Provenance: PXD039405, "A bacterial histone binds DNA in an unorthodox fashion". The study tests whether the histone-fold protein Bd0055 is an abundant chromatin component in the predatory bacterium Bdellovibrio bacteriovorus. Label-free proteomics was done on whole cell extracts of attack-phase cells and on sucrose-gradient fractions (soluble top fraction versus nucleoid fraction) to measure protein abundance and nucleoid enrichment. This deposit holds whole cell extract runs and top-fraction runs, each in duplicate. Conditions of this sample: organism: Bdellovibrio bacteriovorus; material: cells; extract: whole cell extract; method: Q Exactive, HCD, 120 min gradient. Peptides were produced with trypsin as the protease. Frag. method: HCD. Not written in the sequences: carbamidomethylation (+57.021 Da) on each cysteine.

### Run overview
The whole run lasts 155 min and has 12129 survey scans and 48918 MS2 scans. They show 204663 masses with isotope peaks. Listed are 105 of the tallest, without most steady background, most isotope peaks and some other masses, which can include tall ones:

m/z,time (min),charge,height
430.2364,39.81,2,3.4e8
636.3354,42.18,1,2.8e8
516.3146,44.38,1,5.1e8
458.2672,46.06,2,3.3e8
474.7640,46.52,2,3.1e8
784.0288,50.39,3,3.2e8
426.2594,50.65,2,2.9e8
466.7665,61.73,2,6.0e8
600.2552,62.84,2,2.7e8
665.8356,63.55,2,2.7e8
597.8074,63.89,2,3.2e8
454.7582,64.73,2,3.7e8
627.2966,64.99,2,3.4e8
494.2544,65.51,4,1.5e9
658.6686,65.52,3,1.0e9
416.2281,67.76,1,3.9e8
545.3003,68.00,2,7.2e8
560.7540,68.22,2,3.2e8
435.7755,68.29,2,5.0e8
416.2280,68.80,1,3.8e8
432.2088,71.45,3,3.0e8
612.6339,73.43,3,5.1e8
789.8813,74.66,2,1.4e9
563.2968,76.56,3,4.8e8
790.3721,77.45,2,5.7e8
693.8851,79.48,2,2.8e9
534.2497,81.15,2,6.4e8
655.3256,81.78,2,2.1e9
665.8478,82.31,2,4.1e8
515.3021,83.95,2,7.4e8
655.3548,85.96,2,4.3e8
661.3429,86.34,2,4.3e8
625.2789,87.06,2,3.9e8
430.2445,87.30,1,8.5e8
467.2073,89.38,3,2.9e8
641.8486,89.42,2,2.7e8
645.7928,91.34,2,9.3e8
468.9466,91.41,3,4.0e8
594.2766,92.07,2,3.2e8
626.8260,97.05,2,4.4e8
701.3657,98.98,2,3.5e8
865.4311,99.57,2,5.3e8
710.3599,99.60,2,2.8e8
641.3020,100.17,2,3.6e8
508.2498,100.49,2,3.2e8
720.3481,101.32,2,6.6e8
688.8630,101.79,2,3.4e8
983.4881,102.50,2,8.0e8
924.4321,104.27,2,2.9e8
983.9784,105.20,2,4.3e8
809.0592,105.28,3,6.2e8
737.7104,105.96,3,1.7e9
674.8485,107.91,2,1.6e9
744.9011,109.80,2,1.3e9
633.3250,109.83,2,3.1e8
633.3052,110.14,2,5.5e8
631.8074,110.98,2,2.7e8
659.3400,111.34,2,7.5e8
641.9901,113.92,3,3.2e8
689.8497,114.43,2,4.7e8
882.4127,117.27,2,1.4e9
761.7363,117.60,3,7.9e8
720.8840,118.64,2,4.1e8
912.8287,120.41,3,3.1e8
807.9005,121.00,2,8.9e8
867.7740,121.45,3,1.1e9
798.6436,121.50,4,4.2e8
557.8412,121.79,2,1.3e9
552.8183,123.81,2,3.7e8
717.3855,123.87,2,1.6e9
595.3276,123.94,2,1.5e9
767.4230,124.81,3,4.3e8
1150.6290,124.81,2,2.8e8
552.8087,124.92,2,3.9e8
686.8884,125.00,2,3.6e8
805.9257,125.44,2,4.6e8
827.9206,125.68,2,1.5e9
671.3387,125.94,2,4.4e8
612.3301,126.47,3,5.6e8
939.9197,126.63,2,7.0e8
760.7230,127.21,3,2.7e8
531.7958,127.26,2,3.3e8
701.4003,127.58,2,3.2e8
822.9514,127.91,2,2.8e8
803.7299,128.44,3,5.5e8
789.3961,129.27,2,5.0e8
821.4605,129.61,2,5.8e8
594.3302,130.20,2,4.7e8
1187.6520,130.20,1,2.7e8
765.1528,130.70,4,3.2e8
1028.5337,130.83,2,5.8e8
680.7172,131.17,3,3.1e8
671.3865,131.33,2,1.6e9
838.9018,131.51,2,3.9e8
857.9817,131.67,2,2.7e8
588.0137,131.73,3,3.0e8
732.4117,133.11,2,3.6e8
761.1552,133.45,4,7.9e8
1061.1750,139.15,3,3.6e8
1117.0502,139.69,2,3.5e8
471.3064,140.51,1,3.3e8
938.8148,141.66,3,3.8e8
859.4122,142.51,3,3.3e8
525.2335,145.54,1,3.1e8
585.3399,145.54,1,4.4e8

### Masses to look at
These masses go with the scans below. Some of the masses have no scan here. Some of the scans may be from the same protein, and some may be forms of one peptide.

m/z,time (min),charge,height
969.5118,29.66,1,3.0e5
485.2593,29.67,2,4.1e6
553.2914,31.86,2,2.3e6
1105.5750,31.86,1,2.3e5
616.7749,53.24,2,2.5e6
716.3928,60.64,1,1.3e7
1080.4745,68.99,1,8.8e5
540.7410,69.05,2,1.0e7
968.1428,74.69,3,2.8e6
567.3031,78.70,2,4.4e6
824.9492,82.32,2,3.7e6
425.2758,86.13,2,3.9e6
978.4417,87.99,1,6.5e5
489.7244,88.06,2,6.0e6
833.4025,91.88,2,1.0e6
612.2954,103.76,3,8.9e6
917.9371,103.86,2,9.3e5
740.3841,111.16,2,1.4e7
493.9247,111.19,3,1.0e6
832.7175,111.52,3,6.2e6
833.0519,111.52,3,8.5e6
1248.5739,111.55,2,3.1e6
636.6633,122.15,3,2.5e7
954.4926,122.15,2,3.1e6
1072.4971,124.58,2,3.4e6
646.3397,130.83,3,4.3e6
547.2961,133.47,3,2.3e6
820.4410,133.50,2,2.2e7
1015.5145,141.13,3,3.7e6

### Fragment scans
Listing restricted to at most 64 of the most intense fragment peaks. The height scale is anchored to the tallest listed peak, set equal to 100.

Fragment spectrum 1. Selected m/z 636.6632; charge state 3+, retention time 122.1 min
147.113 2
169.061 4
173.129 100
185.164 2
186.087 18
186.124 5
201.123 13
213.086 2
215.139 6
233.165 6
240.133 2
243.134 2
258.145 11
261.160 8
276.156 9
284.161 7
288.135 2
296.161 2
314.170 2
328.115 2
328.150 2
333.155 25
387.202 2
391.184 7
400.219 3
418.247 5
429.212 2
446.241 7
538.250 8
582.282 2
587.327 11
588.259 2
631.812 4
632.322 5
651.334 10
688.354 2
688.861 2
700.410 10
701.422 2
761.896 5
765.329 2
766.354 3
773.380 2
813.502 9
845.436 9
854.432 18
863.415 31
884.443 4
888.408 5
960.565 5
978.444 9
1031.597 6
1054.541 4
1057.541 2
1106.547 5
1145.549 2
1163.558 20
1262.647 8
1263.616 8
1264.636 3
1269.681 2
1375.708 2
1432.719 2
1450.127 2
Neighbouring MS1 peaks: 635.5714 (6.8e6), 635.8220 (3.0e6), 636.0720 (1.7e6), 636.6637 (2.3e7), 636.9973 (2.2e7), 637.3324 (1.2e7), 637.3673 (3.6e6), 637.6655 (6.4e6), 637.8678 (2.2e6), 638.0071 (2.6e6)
Peptide: SIGQFLVGKDPDIFDEK - confident, 99%
Protein: Uncharacterized protein (Bd1956, Q6MLQ1)
Identified fragments:
| m/z | ion |
|---|---|
| 147.113 | y1+ |
| 173.129 | a2+ |
| 186.087 | int(GQ) |
| 186.124 | int(GK) |
| 201.123 | b2+ |
| 213.086 | int(DP) |
| 233.165 | int(FL-CO) |
| 240.133 | b3-H2O+ |
| 258.145 | b3+ |
| 261.160 | int(FL) |
| 276.156 | y2+ |
| 328.115 | int(DPD) |
| 333.155 | int(GQF) |
| 391.184 | y3+ |
| 400.219 | int(VGKD) |
| 446.241 | int(IGQF) |
| 538.250 | y4+ |
| 582.282 | y10++ |
| 631.812 | y11++ |
| 651.334 | y5+ |
| 688.354 | y12++ |
| 688.861 | y12++ iso1 |
| 761.896 | y13++ |
| 766.354 | y6+ |
| 845.436 | y15-H2O++ |
| 854.432 | y15++ |
| 863.415 | y7+ |
| 978.444 | y8+ |
| 1106.547 | y9+ |
| 1145.549 | y10-H2O+ |
| 1163.558 | y10+ |
| 1375.708 | y12+ |

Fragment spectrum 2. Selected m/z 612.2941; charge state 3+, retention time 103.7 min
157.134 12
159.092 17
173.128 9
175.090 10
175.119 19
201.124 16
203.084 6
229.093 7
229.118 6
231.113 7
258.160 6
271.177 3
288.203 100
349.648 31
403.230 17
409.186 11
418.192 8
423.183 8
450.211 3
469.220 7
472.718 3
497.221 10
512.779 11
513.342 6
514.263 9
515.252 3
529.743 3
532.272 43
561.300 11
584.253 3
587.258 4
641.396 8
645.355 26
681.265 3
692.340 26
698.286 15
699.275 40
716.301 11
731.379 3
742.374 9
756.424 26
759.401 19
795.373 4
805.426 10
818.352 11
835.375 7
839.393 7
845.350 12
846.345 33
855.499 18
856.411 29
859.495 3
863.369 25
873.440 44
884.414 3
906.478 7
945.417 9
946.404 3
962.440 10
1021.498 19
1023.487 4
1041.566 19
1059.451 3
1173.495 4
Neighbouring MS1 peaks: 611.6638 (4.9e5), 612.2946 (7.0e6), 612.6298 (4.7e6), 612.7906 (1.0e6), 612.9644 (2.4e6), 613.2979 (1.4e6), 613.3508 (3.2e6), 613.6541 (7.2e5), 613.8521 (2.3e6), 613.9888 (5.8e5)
Peptide: QFTHSDFVNNLEDLR - confident, 99%
Protein: Signal transduction protein (Bd1971, Q6MLN6)
Identified fragments:
| m/z | ion |
|---|---|
| 175.119 | y1+ |
| 201.124 | int(DL-CO) |
| 229.093 | int(NN) |
| 229.118 | int(DL) |
| 271.177 | y2-NH3+ |
| 288.203 | y2+ |
| 349.648 | b6-H2O++ |
| 403.230 | y3+ |
| 423.183 | b7-H2O++ |
| 472.718 | b8-H2O++ |
| 514.263 | y4-H2O+ |
| 529.743 | b9-H2O++ |
| 532.272 | y4+ |
| 645.355 | y5+ |
| 698.286 | b6-H2O+ |
| 699.275 | b6-NH3+ |
| 716.301 | b6+ |
| 742.374 | y6-NH3+ |
| 759.401 | y6+ |
| 835.375 | a7+ |
| 845.350 | b7-H2O+ |
| 846.345 | b7-NH3+ |
| 856.411 | y7-NH3+ |
| 863.369 | b7+ |
| 873.440 | y7+ |
| 945.417 | b8-NH3+ |
| 962.440 | b8+ |
| 1059.451 | b9-NH3+ |
| 1173.495 | b10-NH3+ |

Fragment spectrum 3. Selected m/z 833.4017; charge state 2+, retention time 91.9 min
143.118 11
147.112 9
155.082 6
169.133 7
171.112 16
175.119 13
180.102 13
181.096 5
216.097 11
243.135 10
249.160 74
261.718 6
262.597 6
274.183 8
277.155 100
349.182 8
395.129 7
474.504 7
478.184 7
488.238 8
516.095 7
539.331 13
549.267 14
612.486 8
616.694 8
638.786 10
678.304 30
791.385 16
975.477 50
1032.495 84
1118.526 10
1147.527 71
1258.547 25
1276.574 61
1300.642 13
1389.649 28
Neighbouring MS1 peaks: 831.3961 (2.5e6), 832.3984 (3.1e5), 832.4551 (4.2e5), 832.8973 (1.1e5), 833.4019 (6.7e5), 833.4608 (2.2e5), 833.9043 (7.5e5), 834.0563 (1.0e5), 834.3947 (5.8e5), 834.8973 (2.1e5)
Peptide: IYIEN[Deamidated]GPSIEAESSR - confident, 99%
Protein: Uncharacterized protein (Bd0454, Q6MQL1)
Identified fragments:
| m/z | ion |
|---|---|
| 155.082 | int(GP) |
| 175.119 | y1+ |
| 243.135 | int(IE) |
| 249.160 | a2+ |
| 277.155 | b2+ |
| 349.182 | y3+ |
| 488.238 | y9++ |
| 549.267 | y5+ |
| 638.786 | y12++ |
| 678.304 | y6+ |
| 791.385 | y7+ |
| 975.477 | y9+ |
| 1032.495 | y10+ |
| 1147.527 | y11+ |
| 1258.547 | y12-H2O+ |
| 1276.574 | y12+ |
| 1389.649 | y13+ |

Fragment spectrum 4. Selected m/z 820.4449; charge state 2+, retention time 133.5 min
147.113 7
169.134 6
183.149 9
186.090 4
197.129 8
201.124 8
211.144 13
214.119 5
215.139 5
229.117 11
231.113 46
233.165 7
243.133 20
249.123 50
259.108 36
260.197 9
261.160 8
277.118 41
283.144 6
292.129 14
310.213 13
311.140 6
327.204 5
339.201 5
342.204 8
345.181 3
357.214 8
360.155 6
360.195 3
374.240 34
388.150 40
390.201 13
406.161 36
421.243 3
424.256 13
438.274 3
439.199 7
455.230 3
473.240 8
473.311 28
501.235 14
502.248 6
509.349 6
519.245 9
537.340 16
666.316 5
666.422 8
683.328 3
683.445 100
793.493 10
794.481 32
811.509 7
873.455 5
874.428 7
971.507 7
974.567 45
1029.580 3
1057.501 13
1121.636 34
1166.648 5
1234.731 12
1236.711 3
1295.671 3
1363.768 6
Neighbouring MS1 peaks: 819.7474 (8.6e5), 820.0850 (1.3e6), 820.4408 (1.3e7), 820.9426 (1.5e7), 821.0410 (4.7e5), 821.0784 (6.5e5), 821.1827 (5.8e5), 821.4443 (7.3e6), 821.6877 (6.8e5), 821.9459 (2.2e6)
Peptide: EFELFYQPIVNLK - probable, 90%
Protein: Signal transduction protein (Bd1971, Q6MLN6)
Identified fragments:
| m/z | ion |
|---|---|
| 147.113 | y1+ |
| 183.149 | int(PI-CO) |
| 211.144 | int(PI) |
| 214.119 | int(VN) |
| 215.139 | int(EL-CO) |
| 233.165 | int(LF-CO) |
| 243.133 | int(EL) |
| 249.123 | a2+ |
| 259.108 | b2-H2O+ |
| 260.197 | y2+ |
| 261.160 | int(LF) |
| 277.118 | b2+ |
| 283.144 | int(FY-CO) |
| 292.129 | int(YQ) |
| 310.213 | int(PIV) |
| 311.140 | int(FY) |
| 327.204 | int(IVN) |
| 339.201 | int(QPI) |
| 357.214 | y3-NH3+ |
| 374.240 | y3+ |
| 388.150 | b3-H2O+ |
| 390.201 | int(FEL) |
| 406.161 | b3+ |
| 424.256 | int(PIVN) |
| 438.274 | int(QPIV) |
| 439.199 | int(FYQ) |
| 473.311 | y4+ |
| 501.235 | b4-H2O+ |
| 519.245 | b4+ |
| 537.340 | int(PIVNL) |
| 666.316 | b5+ |
| 666.422 | y6-NH3+ |
| 683.445 | y6+ |
| 794.481 | y7-NH3+ |
| 811.509 | y7+ |
| 974.567 | y8+ |
| 1121.636 | y9+ |
| 1234.731 | y10+ |
| 1363.768 | y11+ |

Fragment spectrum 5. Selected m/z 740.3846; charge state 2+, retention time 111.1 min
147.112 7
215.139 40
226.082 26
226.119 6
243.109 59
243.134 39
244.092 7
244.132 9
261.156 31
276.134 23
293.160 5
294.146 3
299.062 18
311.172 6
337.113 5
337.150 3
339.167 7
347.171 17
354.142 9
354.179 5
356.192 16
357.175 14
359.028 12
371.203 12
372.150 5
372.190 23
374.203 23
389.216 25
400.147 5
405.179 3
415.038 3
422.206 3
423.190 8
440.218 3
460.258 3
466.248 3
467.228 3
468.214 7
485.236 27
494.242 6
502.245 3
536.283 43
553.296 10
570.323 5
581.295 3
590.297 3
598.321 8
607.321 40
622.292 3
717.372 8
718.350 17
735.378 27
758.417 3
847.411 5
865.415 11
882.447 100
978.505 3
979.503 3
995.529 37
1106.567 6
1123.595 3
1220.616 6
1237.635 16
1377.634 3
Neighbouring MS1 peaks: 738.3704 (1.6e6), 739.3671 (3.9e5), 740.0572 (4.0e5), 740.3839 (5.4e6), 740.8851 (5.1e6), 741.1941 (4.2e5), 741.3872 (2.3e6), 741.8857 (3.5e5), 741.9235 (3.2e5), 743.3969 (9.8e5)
Peptide: LENQIFQAFQNK - confident, 99%
Protein: Signal transduction protein (Bd1971, Q6MLN6)
Identified fragments:
| m/z | ion |
|---|---|
| 147.112 | y1+ |
| 215.139 | a2+ |
| 226.082 | int(EN-H2O) |
| 243.109 | int(NQ) |
| 243.134 | b2+ |
| 244.092 | int(EN) |
| 244.132 | y2-NH3+ |
| 261.156 | y2+ |
| 276.134 | int(FQ) |
| 339.167 | b3-H2O+ |
| 347.171 | int(FQA) |
| 354.142 | int(ENQ-H2O) |
| 356.192 | int(NQI) |
| 357.175 | b3+ |
| 371.203 | y3-H2O+ |
| 372.150 | int(ENQ) |
| 372.190 | y3-NH3+ |
| 389.216 | y3+ |
| 460.258 | int(IFQA) |
| 467.228 | b4-H2O+ |
| 468.214 | b4-NH3+ |
| 485.236 | b4+ |
| 494.242 | int(FQAF) |
| 536.283 | y4+ |
| 570.323 | a5+ |
| 581.295 | b5-NH3+ |
| 590.297 | y5-NH3+ |
| 598.321 | b5+ |
| 607.321 | y5+ |
| 718.350 | y6-NH3+ |
| 735.378 | y6+ |
| 865.415 | y7-NH3+ |
| 882.447 | y7+ |
| 978.505 | y8-NH3+ |
| 979.503 | y8-NH3+ iso1 |
| 995.529 | y8+ |
| 1106.567 | y9-NH3+ |
| 1123.595 | y9+ |
| 1220.616 | y10-NH3+ |
| 1237.635 | y10+ |

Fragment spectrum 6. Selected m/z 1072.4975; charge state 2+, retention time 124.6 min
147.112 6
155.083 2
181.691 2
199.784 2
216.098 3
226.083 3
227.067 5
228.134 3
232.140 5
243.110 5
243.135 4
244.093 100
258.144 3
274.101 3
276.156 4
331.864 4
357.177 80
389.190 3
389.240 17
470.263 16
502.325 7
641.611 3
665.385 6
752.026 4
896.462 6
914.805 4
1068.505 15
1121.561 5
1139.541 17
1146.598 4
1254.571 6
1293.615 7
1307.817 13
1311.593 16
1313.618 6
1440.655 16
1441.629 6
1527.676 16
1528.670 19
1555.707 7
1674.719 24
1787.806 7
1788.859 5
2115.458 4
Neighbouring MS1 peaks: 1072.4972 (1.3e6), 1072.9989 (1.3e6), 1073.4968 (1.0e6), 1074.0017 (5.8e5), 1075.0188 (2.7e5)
Peptide: DQIIFSEGDAGDCAYIIEK - confident, 99%
Protein: Signal transduction protein (Bd1971, Q6MLN6)
Identified fragments:
| m/z | ion |
|---|---|
| 147.112 | y1+ |
| 216.098 | a2+ |
| 226.083 | b2-H2O+ |
| 227.067 | b2-NH3+ |
| 243.135 | int(IE) |
| 244.093 | b2+ |
| 258.144 | y2-H2O+ |
| 274.101 | int(SEG) |
| 276.156 | y2+ |
| 357.177 | b3+ |
| 389.240 | y3+ |
| 470.263 | b4+ |
| 502.325 | y4+ |
| 665.385 | y5+ |
| 896.462 | y7+ |
| 1068.505 | y9+ |
| 1139.541 | y10+ |
| 1254.571 | y11+ |
| 1311.593 | y12+ |
| 1440.655 | y13+ |
| 1527.676 | y14+ |
| 1528.670 | y14+ iso1 |
| 1674.719 | y15+ |
| 1787.806 | y16+ |

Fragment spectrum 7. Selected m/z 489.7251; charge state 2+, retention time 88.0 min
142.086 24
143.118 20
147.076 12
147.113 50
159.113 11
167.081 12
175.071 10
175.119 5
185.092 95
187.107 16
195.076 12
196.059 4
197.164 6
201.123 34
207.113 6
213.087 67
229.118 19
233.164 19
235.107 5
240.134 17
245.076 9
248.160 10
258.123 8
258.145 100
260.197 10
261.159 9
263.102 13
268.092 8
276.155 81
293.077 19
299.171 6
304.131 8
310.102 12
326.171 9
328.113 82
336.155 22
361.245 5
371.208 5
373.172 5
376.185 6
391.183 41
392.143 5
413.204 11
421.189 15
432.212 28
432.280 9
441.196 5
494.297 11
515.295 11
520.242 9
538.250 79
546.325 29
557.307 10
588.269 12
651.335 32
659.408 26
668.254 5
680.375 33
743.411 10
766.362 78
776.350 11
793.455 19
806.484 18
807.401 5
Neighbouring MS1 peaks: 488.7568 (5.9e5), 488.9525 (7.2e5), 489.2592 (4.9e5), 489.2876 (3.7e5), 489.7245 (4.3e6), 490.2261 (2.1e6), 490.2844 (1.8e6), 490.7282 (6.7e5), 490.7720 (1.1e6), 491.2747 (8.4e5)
Against scan 1, the neutral mass is about 929.53 Da lighter. Shared peaks include that scan's y1+, y2+, y3+, y4+, y5+ and y6+.
Peptide: DPDIFDEK - confident, 99%
Protein: Uncharacterized protein (Bd1956, Q6MLQ1)
Identified fragments:
| m/z | ion |
|---|---|
| 147.113 | y1+ |
| 185.092 | a2+ |
| 195.076 | b2-H2O+ |
| 201.123 | int(DI-CO) |
| 213.087 | b2+ |
| 229.118 | int(DI) |
| 233.164 | int(IF-CO) |
| 235.107 | int(FD-CO) |
| 245.076 | int(DE) |
| 258.145 | y2-H2O+ |
| 261.159 | int(IF) |
| 263.102 | int(FD) |
| 276.155 | y2+ |
| 310.102 | b3-H2O+ |
| 326.171 | y5++ |
| 328.113 | b3+ |
| 373.172 | y3-H2O+ |
| 376.185 | int(DIF) |
| 391.183 | y3+ |
| 392.143 | int(FDE) |
| 413.204 | a4+ |
| 432.212 | y7++ |
| 441.196 | b4+ |
| 520.242 | y4-H2O+ |
| 538.250 | y4+ |
| 588.269 | b5+ |
| 651.335 | y5+ |
| 766.362 | y6+ |

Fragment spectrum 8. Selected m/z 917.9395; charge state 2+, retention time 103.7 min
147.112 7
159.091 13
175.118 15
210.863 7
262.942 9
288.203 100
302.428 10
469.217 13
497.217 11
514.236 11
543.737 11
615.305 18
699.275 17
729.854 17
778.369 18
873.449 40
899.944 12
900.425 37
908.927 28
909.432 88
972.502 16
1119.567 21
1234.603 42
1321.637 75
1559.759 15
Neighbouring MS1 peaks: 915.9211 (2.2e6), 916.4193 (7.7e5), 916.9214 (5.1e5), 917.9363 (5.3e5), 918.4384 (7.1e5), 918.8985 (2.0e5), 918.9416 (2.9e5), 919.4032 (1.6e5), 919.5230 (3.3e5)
Same neutral mass as scan 2, at another charge and at about the same time. The peaks in common include scan 2's y1+, y2+ and y7+.
Peptide: QFTHSDFVNNLEDLR - confident, 99%
Protein: Signal transduction protein (Bd1971, Q6MLN6)
Identified fragments:
| m/z | ion |
|---|---|
| 175.118 | y1+ |
| 288.203 | y2+ |
| 497.217 | b4-NH3+ |
| 514.236 | b4+ |
| 699.275 | b6-NH3+ |
| 729.854 | y12++ |
| 873.449 | y7+ |
| 908.927 | precursor-H2O++ |
| 909.432 | precursor-NH3++ |
| 972.502 | y8+ |
| 1119.567 | y9+ |
| 1234.603 | y10+ |
| 1321.637 | y11+ |
| 1559.759 | y13+ |

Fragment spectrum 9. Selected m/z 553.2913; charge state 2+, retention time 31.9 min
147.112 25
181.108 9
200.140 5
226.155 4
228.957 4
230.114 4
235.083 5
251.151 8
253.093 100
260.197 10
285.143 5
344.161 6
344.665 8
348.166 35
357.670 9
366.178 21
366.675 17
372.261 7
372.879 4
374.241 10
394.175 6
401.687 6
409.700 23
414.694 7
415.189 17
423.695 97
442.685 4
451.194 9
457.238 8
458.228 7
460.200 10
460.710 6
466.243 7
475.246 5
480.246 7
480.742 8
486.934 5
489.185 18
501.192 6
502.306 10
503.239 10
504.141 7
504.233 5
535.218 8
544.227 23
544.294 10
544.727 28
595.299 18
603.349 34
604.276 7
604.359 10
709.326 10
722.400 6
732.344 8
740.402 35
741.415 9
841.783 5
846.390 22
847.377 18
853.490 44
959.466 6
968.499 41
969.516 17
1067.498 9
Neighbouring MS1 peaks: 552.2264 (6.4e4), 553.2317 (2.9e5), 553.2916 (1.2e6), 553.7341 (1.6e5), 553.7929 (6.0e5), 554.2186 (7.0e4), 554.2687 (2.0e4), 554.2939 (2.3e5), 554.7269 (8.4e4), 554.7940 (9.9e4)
Peptide: HDLHTQNIK - confident, 99%
Protein: Signal transduction protein (Bd1971, Q6MLN6)
Identified fragments:
| m/z | ion |
|---|---|
| 147.112 | y1+ |
| 230.114 | int(TQ) |
| 235.083 | b2-H2O+ |
| 251.151 | int(LH) |
| 253.093 | b2+ |
| 260.197 | y2+ |
| 348.166 | b3-H2O+ |
| 357.670 | b6-H2O++ |
| 366.178 | b3+ |
| 366.675 | b6++ |
| 374.241 | y3+ |
| 414.694 | b7-H2O++ |
| 415.189 | b7-NH3++ |
| 423.695 | b7++ |
| 457.238 | int(TQNI) |
| 480.246 | b8++ |
| 502.306 | y4+ |
| 503.239 | b4+ |
| 544.294 | precursor-H2O++ |
| 603.349 | y5+ |
| 604.276 | b5+ |
| 722.400 | y6-H2O+ |
| 732.344 | b6+ |
| 740.402 | y6+ |
| 846.390 | b7+ |
| 853.490 | y7+ |
| 959.466 | b8+ |
| 968.499 | y8+ |

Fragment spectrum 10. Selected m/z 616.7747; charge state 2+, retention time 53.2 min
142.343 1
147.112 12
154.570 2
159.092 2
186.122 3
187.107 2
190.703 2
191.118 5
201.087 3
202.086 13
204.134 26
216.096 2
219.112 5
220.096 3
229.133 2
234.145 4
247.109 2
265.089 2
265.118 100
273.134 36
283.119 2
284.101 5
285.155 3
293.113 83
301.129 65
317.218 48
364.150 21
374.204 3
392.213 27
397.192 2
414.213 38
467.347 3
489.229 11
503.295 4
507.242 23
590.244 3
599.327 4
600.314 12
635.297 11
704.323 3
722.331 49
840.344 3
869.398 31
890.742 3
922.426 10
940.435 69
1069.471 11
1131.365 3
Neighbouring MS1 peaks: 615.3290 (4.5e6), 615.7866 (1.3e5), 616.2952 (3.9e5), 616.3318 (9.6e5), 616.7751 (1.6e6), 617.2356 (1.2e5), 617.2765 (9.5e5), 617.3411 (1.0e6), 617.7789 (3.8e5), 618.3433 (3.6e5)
Peptide: YEAFSQDGTSK - confident, 99%
Protein: Uncharacterized protein (Bd0454, Q6MQL1)
Identified fragments:
| m/z | ion |
|---|---|
| 147.112 | y1+ |
| 191.118 | int(AF-CO) |
| 201.087 | int(EA) |
| 216.096 | int(SQ) |
| 219.112 | int(AF) |
| 234.145 | y2+ |
| 265.118 | a2+ |
| 293.113 | b2+ |
| 364.150 | b3+ |
| 374.204 | y4-H2O+ |
| 392.213 | y4+ |
| 489.229 | y5-H2O+ |
| 507.242 | y5+ |
| 635.297 | y6+ |
| 704.323 | y7-H2O+ |
| 722.331 | y7+ |
| 869.398 | y8+ |
| 922.426 | y9-H2O+ |
| 940.435 | y9+ |
| 1069.471 | y10+ |

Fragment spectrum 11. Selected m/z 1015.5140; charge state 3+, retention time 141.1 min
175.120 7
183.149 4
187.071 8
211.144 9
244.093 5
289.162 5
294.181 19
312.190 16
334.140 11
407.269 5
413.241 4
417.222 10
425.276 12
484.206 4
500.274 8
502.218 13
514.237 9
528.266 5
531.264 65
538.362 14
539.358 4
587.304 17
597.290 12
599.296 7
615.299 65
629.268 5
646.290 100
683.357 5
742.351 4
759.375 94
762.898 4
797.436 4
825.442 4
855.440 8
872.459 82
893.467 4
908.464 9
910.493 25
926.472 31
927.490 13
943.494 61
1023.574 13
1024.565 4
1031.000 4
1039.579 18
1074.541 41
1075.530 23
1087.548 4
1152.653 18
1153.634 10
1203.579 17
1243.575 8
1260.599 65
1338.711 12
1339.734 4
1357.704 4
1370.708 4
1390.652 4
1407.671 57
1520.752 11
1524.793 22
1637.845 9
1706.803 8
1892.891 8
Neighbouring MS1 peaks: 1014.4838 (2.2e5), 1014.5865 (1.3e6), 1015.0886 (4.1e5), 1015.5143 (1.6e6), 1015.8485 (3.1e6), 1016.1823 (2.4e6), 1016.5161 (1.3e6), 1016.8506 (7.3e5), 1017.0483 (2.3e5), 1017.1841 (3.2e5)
Peptide: DKEEIPLTILGEGEIFGEMALIDNQNR - confident, 99%
Protein: Signal transduction protein (Bd1971, Q6MLN6)
Identified fragments:
| m/z | ion |
|---|---|
| 175.120 | y1+ |
| 183.149 | int(IP-CO) |
| 187.071 | int(GE) |
| 211.144 | int(IP) |
| 244.093 | int(GEG) |
| 289.162 | y2+ |
| 294.181 | int(PLT-H2O) |
| 312.190 | int(PLT) |
| 334.140 | int(FGE) |
| 413.241 | int(ILGE) |
| 417.222 | y3+ |
| 425.276 | int(IPLT) |
| 484.206 | b4-H2O+ |
| 500.274 | int(KEEI) |
| 502.218 | b4+ |
| 514.237 | y4-NH3+ |
| 531.264 | y4+ |
| 538.362 | int(PLTIL) |
| 587.304 | a5+ |
| 597.290 | b5-H2O+ |
| 615.299 | b5+ |
| 629.268 | y5-NH3+ |
| 646.290 | y5+ |
| 742.351 | y6-NH3+ |
| 759.375 | y6+ |
| 762.898 | b14++ |
| 797.436 | a7+ |
| 825.442 | b7+ |
| 855.440 | y7-NH3+ |
| 872.459 | y7+ |
| 908.464 | b8-H2O+ |
| 926.472 | b8+ |
| 943.494 | y8+ |
| 1039.579 | b9+ |
| 1074.541 | y9+ |
| 1152.653 | b10+ |
| 1203.579 | y10+ |
| 1243.575 | y11-NH3+ |
| 1260.599 | y11+ |
| 1338.711 | b12+ |
| 1390.652 | y12-NH3+ |
| 1407.671 | y12+ |
| 1520.752 | y13+ |
| 1524.793 | b14+ |
| 1637.845 | b15+ |
| 1706.803 | y15+ |
| 1892.891 | y17+ |

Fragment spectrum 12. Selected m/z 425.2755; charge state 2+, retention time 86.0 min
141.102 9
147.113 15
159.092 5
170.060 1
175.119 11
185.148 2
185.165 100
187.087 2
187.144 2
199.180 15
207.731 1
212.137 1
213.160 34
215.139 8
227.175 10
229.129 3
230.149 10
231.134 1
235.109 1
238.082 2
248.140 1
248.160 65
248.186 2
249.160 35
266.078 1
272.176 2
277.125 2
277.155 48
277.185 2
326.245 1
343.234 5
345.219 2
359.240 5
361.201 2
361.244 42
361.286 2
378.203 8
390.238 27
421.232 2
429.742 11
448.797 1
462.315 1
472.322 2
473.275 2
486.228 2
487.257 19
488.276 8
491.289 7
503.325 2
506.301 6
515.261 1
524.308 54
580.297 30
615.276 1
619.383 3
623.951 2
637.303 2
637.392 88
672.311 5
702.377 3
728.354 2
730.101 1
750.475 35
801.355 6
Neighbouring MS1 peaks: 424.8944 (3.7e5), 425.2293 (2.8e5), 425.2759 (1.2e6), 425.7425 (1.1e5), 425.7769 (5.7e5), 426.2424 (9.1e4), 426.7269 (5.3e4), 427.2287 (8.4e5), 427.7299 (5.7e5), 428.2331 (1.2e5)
Peptide: VLIYLTK - confident, 99%
Protein: Signal transduction protein (Bd1971, Q6MLN6)
Identified fragments:
| m/z | ion |
|---|---|
| 147.113 | y1+ |
| 185.165 | a2+ |
| 187.144 | int(LT-CO) |
| 199.180 | int(LI-CO) |
| 213.160 | b2+ |
| 215.139 | int(LT) |
| 227.175 | int(LI) |
| 230.149 | y2-H2O+ |
| 231.134 | y2-NH3+ |
| 248.160 | y2+ |
| 249.160 | int(IY-CO) |
| 277.155 | int(IY) |
| 326.245 | b3+ |
| 343.234 | y3-H2O+ |
| 361.244 | y3+ |
| 378.203 | int(YLT) |
| 390.238 | int(LIY) |
| 491.289 | int(IYLT) |
| 503.325 | int(LIYL) |
| 506.301 | y4-H2O+ |
| 524.308 | y4+ |
| 619.383 | y5-H2O+ |
| 637.392 | y5+ |
| 750.475 | y6+ |

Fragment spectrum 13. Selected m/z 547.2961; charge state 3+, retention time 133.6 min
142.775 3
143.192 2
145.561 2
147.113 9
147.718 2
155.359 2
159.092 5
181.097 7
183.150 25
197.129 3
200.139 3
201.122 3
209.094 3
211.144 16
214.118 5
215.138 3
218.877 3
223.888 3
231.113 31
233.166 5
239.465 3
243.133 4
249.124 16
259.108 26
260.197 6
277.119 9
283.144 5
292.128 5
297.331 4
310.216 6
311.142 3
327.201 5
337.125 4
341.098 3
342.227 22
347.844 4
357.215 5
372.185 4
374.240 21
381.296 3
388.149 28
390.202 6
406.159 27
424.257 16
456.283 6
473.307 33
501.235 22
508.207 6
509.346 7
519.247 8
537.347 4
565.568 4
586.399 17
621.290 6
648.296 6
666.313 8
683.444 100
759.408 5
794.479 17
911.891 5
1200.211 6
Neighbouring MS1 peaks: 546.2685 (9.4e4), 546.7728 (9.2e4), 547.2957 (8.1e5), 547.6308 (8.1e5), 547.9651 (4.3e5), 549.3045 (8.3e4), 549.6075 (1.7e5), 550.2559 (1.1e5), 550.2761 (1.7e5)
The same neutral mass as scan 4, at another charge and at about the same time. Recurring here: scan 4's b3+, b4+, b5+, y1+, y2+, y3+, y4+ and y6+.
Peptide: EFELFYQPIVNLK - confident, 99%
Protein: Signal transduction protein (Bd1971, Q6MLN6)
Identified fragments:
| m/z | ion |
|---|---|
| 147.113 | y1+ |
| 183.150 | int(PI-CO) |
| 211.144 | int(PI) |
| 214.118 | int(VN) |
| 215.138 | int(EL-CO) |
| 243.133 | int(EL) |
| 249.124 | a2+ |
| 259.108 | b2-H2O+ |
| 260.197 | y2+ |
| 277.119 | b2+ |
| 292.128 | int(YQ) |
| 327.201 | int(IVN) |
| 342.227 | y6++ |
| 357.215 | y3-NH3+ |
| 374.240 | y3+ |
| 388.149 | b3-H2O+ |
| 390.202 | int(FEL) |
| 406.159 | b3+ |
| 424.257 | int(PIVN) |
| 456.283 | y4-NH3+ |
| 473.307 | y4+ |
| 501.235 | b4-H2O+ |
| 519.247 | b4+ |
| 586.399 | y5+ |
| 648.296 | b5-H2O+ |
| 666.313 | b5+ |
| 683.444 | y6+ |
| 794.479 | y7-NH3+ |

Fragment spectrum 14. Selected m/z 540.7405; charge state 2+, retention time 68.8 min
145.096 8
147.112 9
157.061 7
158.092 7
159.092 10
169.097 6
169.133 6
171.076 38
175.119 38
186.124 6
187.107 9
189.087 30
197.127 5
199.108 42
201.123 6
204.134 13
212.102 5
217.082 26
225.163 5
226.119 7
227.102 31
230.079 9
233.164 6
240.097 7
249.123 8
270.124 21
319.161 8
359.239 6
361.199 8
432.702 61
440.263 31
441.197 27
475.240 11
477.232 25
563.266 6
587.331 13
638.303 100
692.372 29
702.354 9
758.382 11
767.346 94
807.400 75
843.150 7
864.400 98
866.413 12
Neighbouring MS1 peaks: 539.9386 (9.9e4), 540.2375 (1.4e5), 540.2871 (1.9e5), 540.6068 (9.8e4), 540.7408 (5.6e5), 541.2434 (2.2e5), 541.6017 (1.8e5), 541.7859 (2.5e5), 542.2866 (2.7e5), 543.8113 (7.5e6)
Peptide: TDPEYNWR - confident, 99%
Protein: Uncharacterized protein (Bd1956, Q6MLQ1)
Identified fragments:
| m/z | ion |
|---|---|
| 158.092 | y1-NH3+ |
| 159.092 | imm(W) |
| 175.119 | y1+ |
| 189.087 | a2+ |
| 199.108 | int(PE-CO) |
| 217.082 | b2+ |
| 227.102 | int(PE) |
| 361.199 | y2+ |
| 432.702 | y6++ |
| 475.240 | y3+ |
| 638.303 | y4+ |
| 767.346 | y5+ |
| 864.400 | y6+ |

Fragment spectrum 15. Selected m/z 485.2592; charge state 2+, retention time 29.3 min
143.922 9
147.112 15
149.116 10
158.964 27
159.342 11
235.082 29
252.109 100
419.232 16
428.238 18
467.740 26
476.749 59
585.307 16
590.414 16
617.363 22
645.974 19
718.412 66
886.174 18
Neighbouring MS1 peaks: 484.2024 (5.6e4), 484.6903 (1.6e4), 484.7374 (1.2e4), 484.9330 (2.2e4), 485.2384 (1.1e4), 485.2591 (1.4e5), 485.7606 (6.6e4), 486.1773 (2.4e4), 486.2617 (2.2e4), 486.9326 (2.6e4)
Peptide: NHTGITGAAK - probable, 90%
Protein: Uncharacterized protein (Bd1956, Q6MLQ1)
Identified fragments:
| m/z | ion |
|---|---|
| 147.112 | y1+ |
| 235.082 | b2-NH3+ |
| 252.109 | b2+ |
| 419.232 | y9-H2O++ |
| 428.238 | y9++ |
| 476.749 | precursor-NH3++ |
| 617.363 | y7+ |
| 718.412 | y8+ |

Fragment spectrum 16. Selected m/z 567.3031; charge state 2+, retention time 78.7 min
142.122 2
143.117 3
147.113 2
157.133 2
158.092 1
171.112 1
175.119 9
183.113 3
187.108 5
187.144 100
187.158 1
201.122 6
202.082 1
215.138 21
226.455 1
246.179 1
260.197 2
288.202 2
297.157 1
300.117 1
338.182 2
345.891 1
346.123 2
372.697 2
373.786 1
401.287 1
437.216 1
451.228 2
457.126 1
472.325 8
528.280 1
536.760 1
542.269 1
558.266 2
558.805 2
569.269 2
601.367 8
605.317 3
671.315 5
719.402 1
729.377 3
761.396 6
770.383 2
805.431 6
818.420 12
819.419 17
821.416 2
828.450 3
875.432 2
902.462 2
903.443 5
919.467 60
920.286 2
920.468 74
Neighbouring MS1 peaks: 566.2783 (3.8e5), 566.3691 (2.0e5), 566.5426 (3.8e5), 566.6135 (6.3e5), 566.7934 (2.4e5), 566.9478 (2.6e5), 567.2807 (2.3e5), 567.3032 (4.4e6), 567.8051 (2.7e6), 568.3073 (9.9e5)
Peptide: TITGCEALLR - confident, 99%
Protein: Signal transduction protein (Bd1971, Q6MLN6)
Identified fragments:
| m/z | ion |
|---|---|
| 158.092 | y1-NH3+ |
| 175.119 | y1+ |
| 187.144 | a2+ |
| 215.138 | b2+ |
| 288.202 | y2+ |
| 401.287 | y3+ |
| 451.228 | y8-H2O++ |
| 472.325 | y4+ |
| 601.367 | y5+ |
| 761.396 | y6+ |
| 818.420 | y7+ |
| 919.467 | y8+ |

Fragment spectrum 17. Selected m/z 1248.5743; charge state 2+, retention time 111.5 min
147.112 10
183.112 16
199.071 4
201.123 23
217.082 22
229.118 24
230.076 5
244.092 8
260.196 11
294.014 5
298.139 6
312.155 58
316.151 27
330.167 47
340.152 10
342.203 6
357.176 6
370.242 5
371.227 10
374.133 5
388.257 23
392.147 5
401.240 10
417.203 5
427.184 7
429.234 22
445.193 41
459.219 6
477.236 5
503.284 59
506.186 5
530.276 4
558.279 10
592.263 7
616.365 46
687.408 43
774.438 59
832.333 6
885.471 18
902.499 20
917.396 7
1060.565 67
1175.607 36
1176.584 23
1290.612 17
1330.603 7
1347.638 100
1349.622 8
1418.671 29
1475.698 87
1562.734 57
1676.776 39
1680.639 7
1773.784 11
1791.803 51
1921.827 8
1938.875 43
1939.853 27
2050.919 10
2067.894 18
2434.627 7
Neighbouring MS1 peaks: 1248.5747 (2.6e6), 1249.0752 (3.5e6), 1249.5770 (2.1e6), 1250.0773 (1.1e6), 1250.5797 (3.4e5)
Peptide: ISEVEFDNSGAGDDGTQSALDQIK - confident, 99%
Protein: Signal transduction protein (Bd1971, Q6MLN6)
Identified fragments:
| m/z | ion |
|---|---|
| 147.112 | y1+ |
| 183.112 | b2-H2O+ |
| 199.071 | int(SE-H2O) |
| 201.123 | b2+ |
| 217.082 | int(SE) |
| 229.118 | int(EV) |
| 230.076 | int(DN) |
| 244.092 | int(DQ) |
| 260.196 | y2+ |
| 298.139 | int(SEV-H2O) |
| 312.155 | b3-H2O+ |
| 316.151 | int(SEV) |
| 330.167 | b3+ |
| 357.176 | int(LDQ) |
| 371.227 | y3-NH3+ |
| 374.133 | int(DNSG) |
| 388.257 | y3+ |
| 392.147 | int(EFD) |
| 401.240 | a4+ |
| 429.234 | b4+ |
| 445.193 | int(SEVE) |
| 503.284 | y4+ |
| 506.186 | int(EFDN) |
| 558.279 | b5+ |
| 616.365 | y5+ |
| 687.408 | y6+ |
| 774.438 | y7+ |
| 885.471 | y8-NH3+ |
| 902.499 | y8+ |
| 917.396 | b8-NH3+ |
| 1060.565 | y10+ |
| 1175.607 | y11+ |
| 1290.612 | y12+ |
| 1330.603 | y13-NH3+ |
| 1347.638 | y13+ |
| 1418.671 | y14+ |
| 1475.698 | y15+ |
| 1562.734 | y16+ |
| 1676.776 | y17+ |
| 1773.784 | y18-H2O+ |
| 1791.803 | y18+ |
| 1921.827 | y19-NH3+ |
| 1938.875 | y19+ |
| 2050.919 | y20-NH3+ |
| 2067.894 | y20+ |

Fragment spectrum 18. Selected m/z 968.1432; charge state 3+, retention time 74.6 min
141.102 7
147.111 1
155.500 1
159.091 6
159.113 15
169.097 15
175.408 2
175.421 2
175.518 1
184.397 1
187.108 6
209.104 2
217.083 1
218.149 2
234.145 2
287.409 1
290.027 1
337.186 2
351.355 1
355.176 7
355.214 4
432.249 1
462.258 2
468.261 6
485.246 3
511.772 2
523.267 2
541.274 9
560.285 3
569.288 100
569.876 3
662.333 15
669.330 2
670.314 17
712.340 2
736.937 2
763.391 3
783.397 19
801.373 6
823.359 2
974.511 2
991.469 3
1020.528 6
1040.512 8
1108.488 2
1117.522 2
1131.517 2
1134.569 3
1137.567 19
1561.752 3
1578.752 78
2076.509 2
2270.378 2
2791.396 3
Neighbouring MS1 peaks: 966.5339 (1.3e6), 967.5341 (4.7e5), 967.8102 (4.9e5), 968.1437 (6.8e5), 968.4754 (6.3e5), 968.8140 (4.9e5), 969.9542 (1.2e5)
Peptide: no peptide assigned

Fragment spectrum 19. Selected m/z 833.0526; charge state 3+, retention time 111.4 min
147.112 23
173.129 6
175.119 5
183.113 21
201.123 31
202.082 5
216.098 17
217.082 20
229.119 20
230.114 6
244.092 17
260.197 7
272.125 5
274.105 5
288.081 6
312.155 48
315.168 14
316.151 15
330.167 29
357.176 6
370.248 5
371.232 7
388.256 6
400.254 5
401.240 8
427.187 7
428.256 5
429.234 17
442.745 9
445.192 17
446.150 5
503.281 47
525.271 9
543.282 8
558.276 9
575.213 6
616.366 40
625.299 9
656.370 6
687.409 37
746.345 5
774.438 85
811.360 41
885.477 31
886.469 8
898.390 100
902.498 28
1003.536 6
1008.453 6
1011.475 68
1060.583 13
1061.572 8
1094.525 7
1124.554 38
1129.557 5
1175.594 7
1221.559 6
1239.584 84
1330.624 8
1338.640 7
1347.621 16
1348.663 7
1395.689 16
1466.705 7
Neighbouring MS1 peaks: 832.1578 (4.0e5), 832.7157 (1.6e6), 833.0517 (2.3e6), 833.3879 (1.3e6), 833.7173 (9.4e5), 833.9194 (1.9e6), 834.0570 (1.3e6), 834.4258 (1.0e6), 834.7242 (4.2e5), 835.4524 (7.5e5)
Peptide: ISEVEFDNSGAGDDGTQSALDQIK selected as M+1 - confident, 98%
Protein: Signal transduction protein (Bd1971, Q6MLN6)
Identified fragments:
| m/z | ion |
|---|---|
| 147.112 | y1+ |
| 173.129 | a2+ |
| 183.113 | b2-H2O+ |
| 201.123 | b2+ |
| 202.082 | int(NS) |
| 216.098 | int(QS) |
| 217.082 | int(SE) |
| 229.119 | int(EV) |
| 230.114 | int(TQ) |
| 244.092 | int(DQ) |
| 260.197 | y2+ |
| 274.105 | int(DGT) |
| 288.081 | int(GDD) |
| 312.155 | b3-H2O+ |
| 316.151 | int(SEV) |
| 330.167 | b3+ |
| 357.176 | int(LDQ) |
| 370.248 | y3-H2O+ |
| 371.232 | y3-NH3+ |
| 388.256 | y3+ |
| 401.240 | a4+ |
| 429.234 | b4+ |
| 442.745 | y8-H2O++ |
| 445.192 | int(SEVE) |
| 503.281 | y4+ |
| 558.276 | b5+ |
| 616.366 | y5+ |
| 687.409 | y6+ |
| 774.438 | y7+ |
| 885.477 | y8-NH3+ |
| 902.498 | y8+ |
| 1003.536 | y9+ |
| 1175.594 | y11+ |
| 1330.624 | y13-NH3+ |
| 1347.621 | y13+ |

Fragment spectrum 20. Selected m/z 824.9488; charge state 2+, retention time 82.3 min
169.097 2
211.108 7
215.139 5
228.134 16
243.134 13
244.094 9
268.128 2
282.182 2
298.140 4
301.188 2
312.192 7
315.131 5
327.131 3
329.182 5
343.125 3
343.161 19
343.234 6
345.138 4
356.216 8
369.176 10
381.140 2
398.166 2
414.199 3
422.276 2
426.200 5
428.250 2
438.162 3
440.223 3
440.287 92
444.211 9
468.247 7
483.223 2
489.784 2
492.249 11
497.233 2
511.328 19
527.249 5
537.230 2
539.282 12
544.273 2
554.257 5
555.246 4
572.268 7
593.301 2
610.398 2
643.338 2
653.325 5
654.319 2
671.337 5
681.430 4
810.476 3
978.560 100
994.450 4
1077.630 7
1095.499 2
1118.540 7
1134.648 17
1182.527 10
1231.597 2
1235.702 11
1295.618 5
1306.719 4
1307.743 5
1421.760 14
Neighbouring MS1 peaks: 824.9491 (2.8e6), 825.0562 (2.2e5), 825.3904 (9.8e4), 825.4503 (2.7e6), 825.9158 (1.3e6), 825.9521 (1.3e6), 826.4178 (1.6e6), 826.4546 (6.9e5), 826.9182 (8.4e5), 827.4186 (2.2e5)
Peptide: VQDATGVPAEAVAPPVK - confident, 99%
Protein: Uncharacterized protein (Bd0454, Q6MQL1)
Identified fragments:
| m/z | ion |
|---|---|
| 169.097 | int(PA) |
| 211.108 | b2-NH3+ |
| 228.134 | b2+ |
| 244.094 | int(QD) |
| 298.140 | int(PAE) |
| 315.131 | int(QDA) |
| 329.182 | int(ATGV) |
| 343.161 | b3+ |
| 343.234 | y3+ |
| 345.138 | int(DATG) |
| 369.176 | int(PAEA) |
| 414.199 | b4+ |
| 422.276 | y4-H2O+ |
| 440.287 | y4+ |
| 468.247 | int(PAEAV) |
| 489.784 | y10++ |
| 497.233 | b5-H2O+ |
| 511.328 | y5+ |
| 539.282 | int(PAEAVA) |
| 544.273 | a6+ |
| 554.257 | b6-H2O+ |
| 555.246 | b6-NH3+ |
| 572.268 | b6+ |
| 610.398 | y6+ |
| 643.338 | a7+ |
| 653.325 | b7-H2O+ |
| 671.337 | b7+ |
| 681.430 | y7+ |
| 810.476 | y8+ |
| 978.560 | y10+ |
| 1077.630 | y11+ |
| 1134.648 | y12+ |
| 1235.702 | y13+ |
| 1421.760 | y15+ |
Probably co-isolated: LEILSTSNAETPM[Oxidation]TK [z=2] - b2+ 243.134, b3+ 356.216, y4+ 492.249, y5+ 593.301, y9+ 994.450, y10+ 1095.499, y11+ 1182.527, y12+ 1295.618

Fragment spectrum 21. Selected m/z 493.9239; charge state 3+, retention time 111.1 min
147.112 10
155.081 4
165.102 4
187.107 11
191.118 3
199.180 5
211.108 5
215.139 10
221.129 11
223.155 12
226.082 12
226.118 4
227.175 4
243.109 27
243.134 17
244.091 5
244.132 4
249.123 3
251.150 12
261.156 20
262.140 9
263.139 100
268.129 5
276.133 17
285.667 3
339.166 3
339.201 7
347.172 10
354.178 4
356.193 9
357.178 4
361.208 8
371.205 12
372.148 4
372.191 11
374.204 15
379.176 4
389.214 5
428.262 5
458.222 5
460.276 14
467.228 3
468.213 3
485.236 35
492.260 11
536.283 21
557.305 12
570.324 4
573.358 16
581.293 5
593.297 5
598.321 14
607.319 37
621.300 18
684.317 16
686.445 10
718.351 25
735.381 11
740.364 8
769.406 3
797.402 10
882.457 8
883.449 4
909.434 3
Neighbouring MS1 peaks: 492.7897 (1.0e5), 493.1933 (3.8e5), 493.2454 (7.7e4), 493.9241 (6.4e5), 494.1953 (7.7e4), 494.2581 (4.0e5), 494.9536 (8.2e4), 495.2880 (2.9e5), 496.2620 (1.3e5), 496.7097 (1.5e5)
The same neutral mass as scan 5, at another charge and at about the same time. Recurring here: scan 5's b5+, y1+, y2+, y3+, y4+, y5+, y6+ and y7+.
Peptide: LENQIFQAFQNK - confident, 99%
Protein: Signal transduction protein (Bd1971, Q6MLN6)
Identified fragments:
| m/z | ion |
|---|---|
| 147.112 | y1+ |
| 215.139 | a2+ |
| 243.134 | b2+ |
| 244.132 | y2-NH3+ |
| 261.156 | y2+ |
| 339.166 | b3-H2O+ |
| 347.172 | int(FQA) |
| 356.193 | int(NQI) |
| 357.178 | b3+ |
| 371.205 | y3-H2O+ |
| 372.191 | y3-NH3+ |
| 389.214 | y3+ |
| 467.228 | b4-H2O+ |
| 468.213 | b4-NH3+ |
| 485.236 | b4+ |
| 536.283 | y4+ |
| 570.324 | a5+ |
| 581.293 | b5-NH3+ |
| 598.321 | b5+ |
| 607.319 | y5+ |
| 718.351 | y6-NH3+ |
| 735.381 | y6+ |
| 882.457 | y7+ |

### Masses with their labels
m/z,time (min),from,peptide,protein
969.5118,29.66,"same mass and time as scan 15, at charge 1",NHTGITGAAK,Uncharacterized protein (Q6MLQ1)
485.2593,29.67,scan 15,NHTGITGAAK,Uncharacterized protein (Q6MLQ1)
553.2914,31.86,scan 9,HDLHTQNIK,Signal transduction protein (Q6MLN6)
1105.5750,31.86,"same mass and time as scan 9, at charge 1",HDLHTQNIK,Signal transduction protein (Q6MLN6)
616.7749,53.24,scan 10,YEAFSQDGTSK,Uncharacterized protein (Q6MQL1)
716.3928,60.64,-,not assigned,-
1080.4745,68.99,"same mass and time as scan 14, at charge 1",TDPEYNWR,Uncharacterized protein (Q6MLQ1)
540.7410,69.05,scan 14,TDPEYNWR,Uncharacterized protein (Q6MLQ1)
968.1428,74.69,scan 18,not assigned,-
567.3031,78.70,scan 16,TITGCEALLR,Signal transduction protein (Q6MLN6)
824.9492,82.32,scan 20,VQDATGVPAEAVAPPVK,Uncharacterized protein (Q6MQL1)
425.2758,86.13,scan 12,VLIYLTK,Signal transduction protein (Q6MLN6)
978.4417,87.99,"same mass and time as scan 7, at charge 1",DPDIFDEK,Uncharacterized protein (Q6MLQ1)
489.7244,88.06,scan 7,DPDIFDEK,Uncharacterized protein (Q6MLQ1)
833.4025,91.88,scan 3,IYIEN[Deamidated]GPSIEAESSR,Uncharacterized protein (Q6MQL1)
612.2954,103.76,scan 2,QFTHSDFVNNLEDLR,Signal transduction protein (Q6MLN6)
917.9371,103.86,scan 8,QFTHSDFVNNLEDLR,Signal transduction protein (Q6MLN6)
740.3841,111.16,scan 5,LENQIFQAFQNK,Signal transduction protein (Q6MLN6)
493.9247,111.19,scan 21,LENQIFQAFQNK,Signal transduction protein (Q6MLN6)
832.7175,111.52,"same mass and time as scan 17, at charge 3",ISEVEFDNSGAGDDGTQSALDQIK,Signal transduction protein (Q6MLN6)
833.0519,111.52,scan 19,ISEVEFDNSGAGDDGTQSALDQIK selected as M+1,Signal transduction protein (Q6MLN6)
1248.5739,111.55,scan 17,ISEVEFDNSGAGDDGTQSALDQIK,Signal transduction protein (Q6MLN6)
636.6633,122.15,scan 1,SIGQFLVGKDPDIFDEK,Uncharacterized protein (Q6MLQ1)
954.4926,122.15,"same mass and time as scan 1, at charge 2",SIGQFLVGKDPDIFDEK,Uncharacterized protein (Q6MLQ1)
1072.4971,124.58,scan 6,DQIIFSEGDAGDCAYIIEK,Signal transduction protein (Q6MLN6)
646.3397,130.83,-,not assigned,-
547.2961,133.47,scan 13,EFELFYQPIVNLK,Signal transduction protein (Q6MLN6)
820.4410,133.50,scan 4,EFELFYQPIVNLK,Signal transduction protein (Q6MLN6)
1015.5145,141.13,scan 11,DKEEIPLTILGEGEIFGEMALIDNQNR,Signal transduction protein (Q6MLN6)

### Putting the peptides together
- Scans 1, 7, 14 and 15: 4 peptides of Uncharacterized protein (Bd1956, Q6MLQ1). These scans cover residues 6-22 and 43-60 of its 64 residues.
- Scans 2, 4, 5, 6, 8, 9, 11, 12, 13, 16, 17, 19 and 21: 9 peptides of Signal transduction protein (Bd1971, Q6MLN6). These scans cover residues 13-31, 34-67, 122-170, 173-182, 250-264 and 267-275 of its 400 residues.
- Scans 3, 10 and 20: 3 peptides of Uncharacterized protein (Bd0454, Q6MQL1). These scans cover residues 39-55, 148-162 and 166-176 of its 259 residues.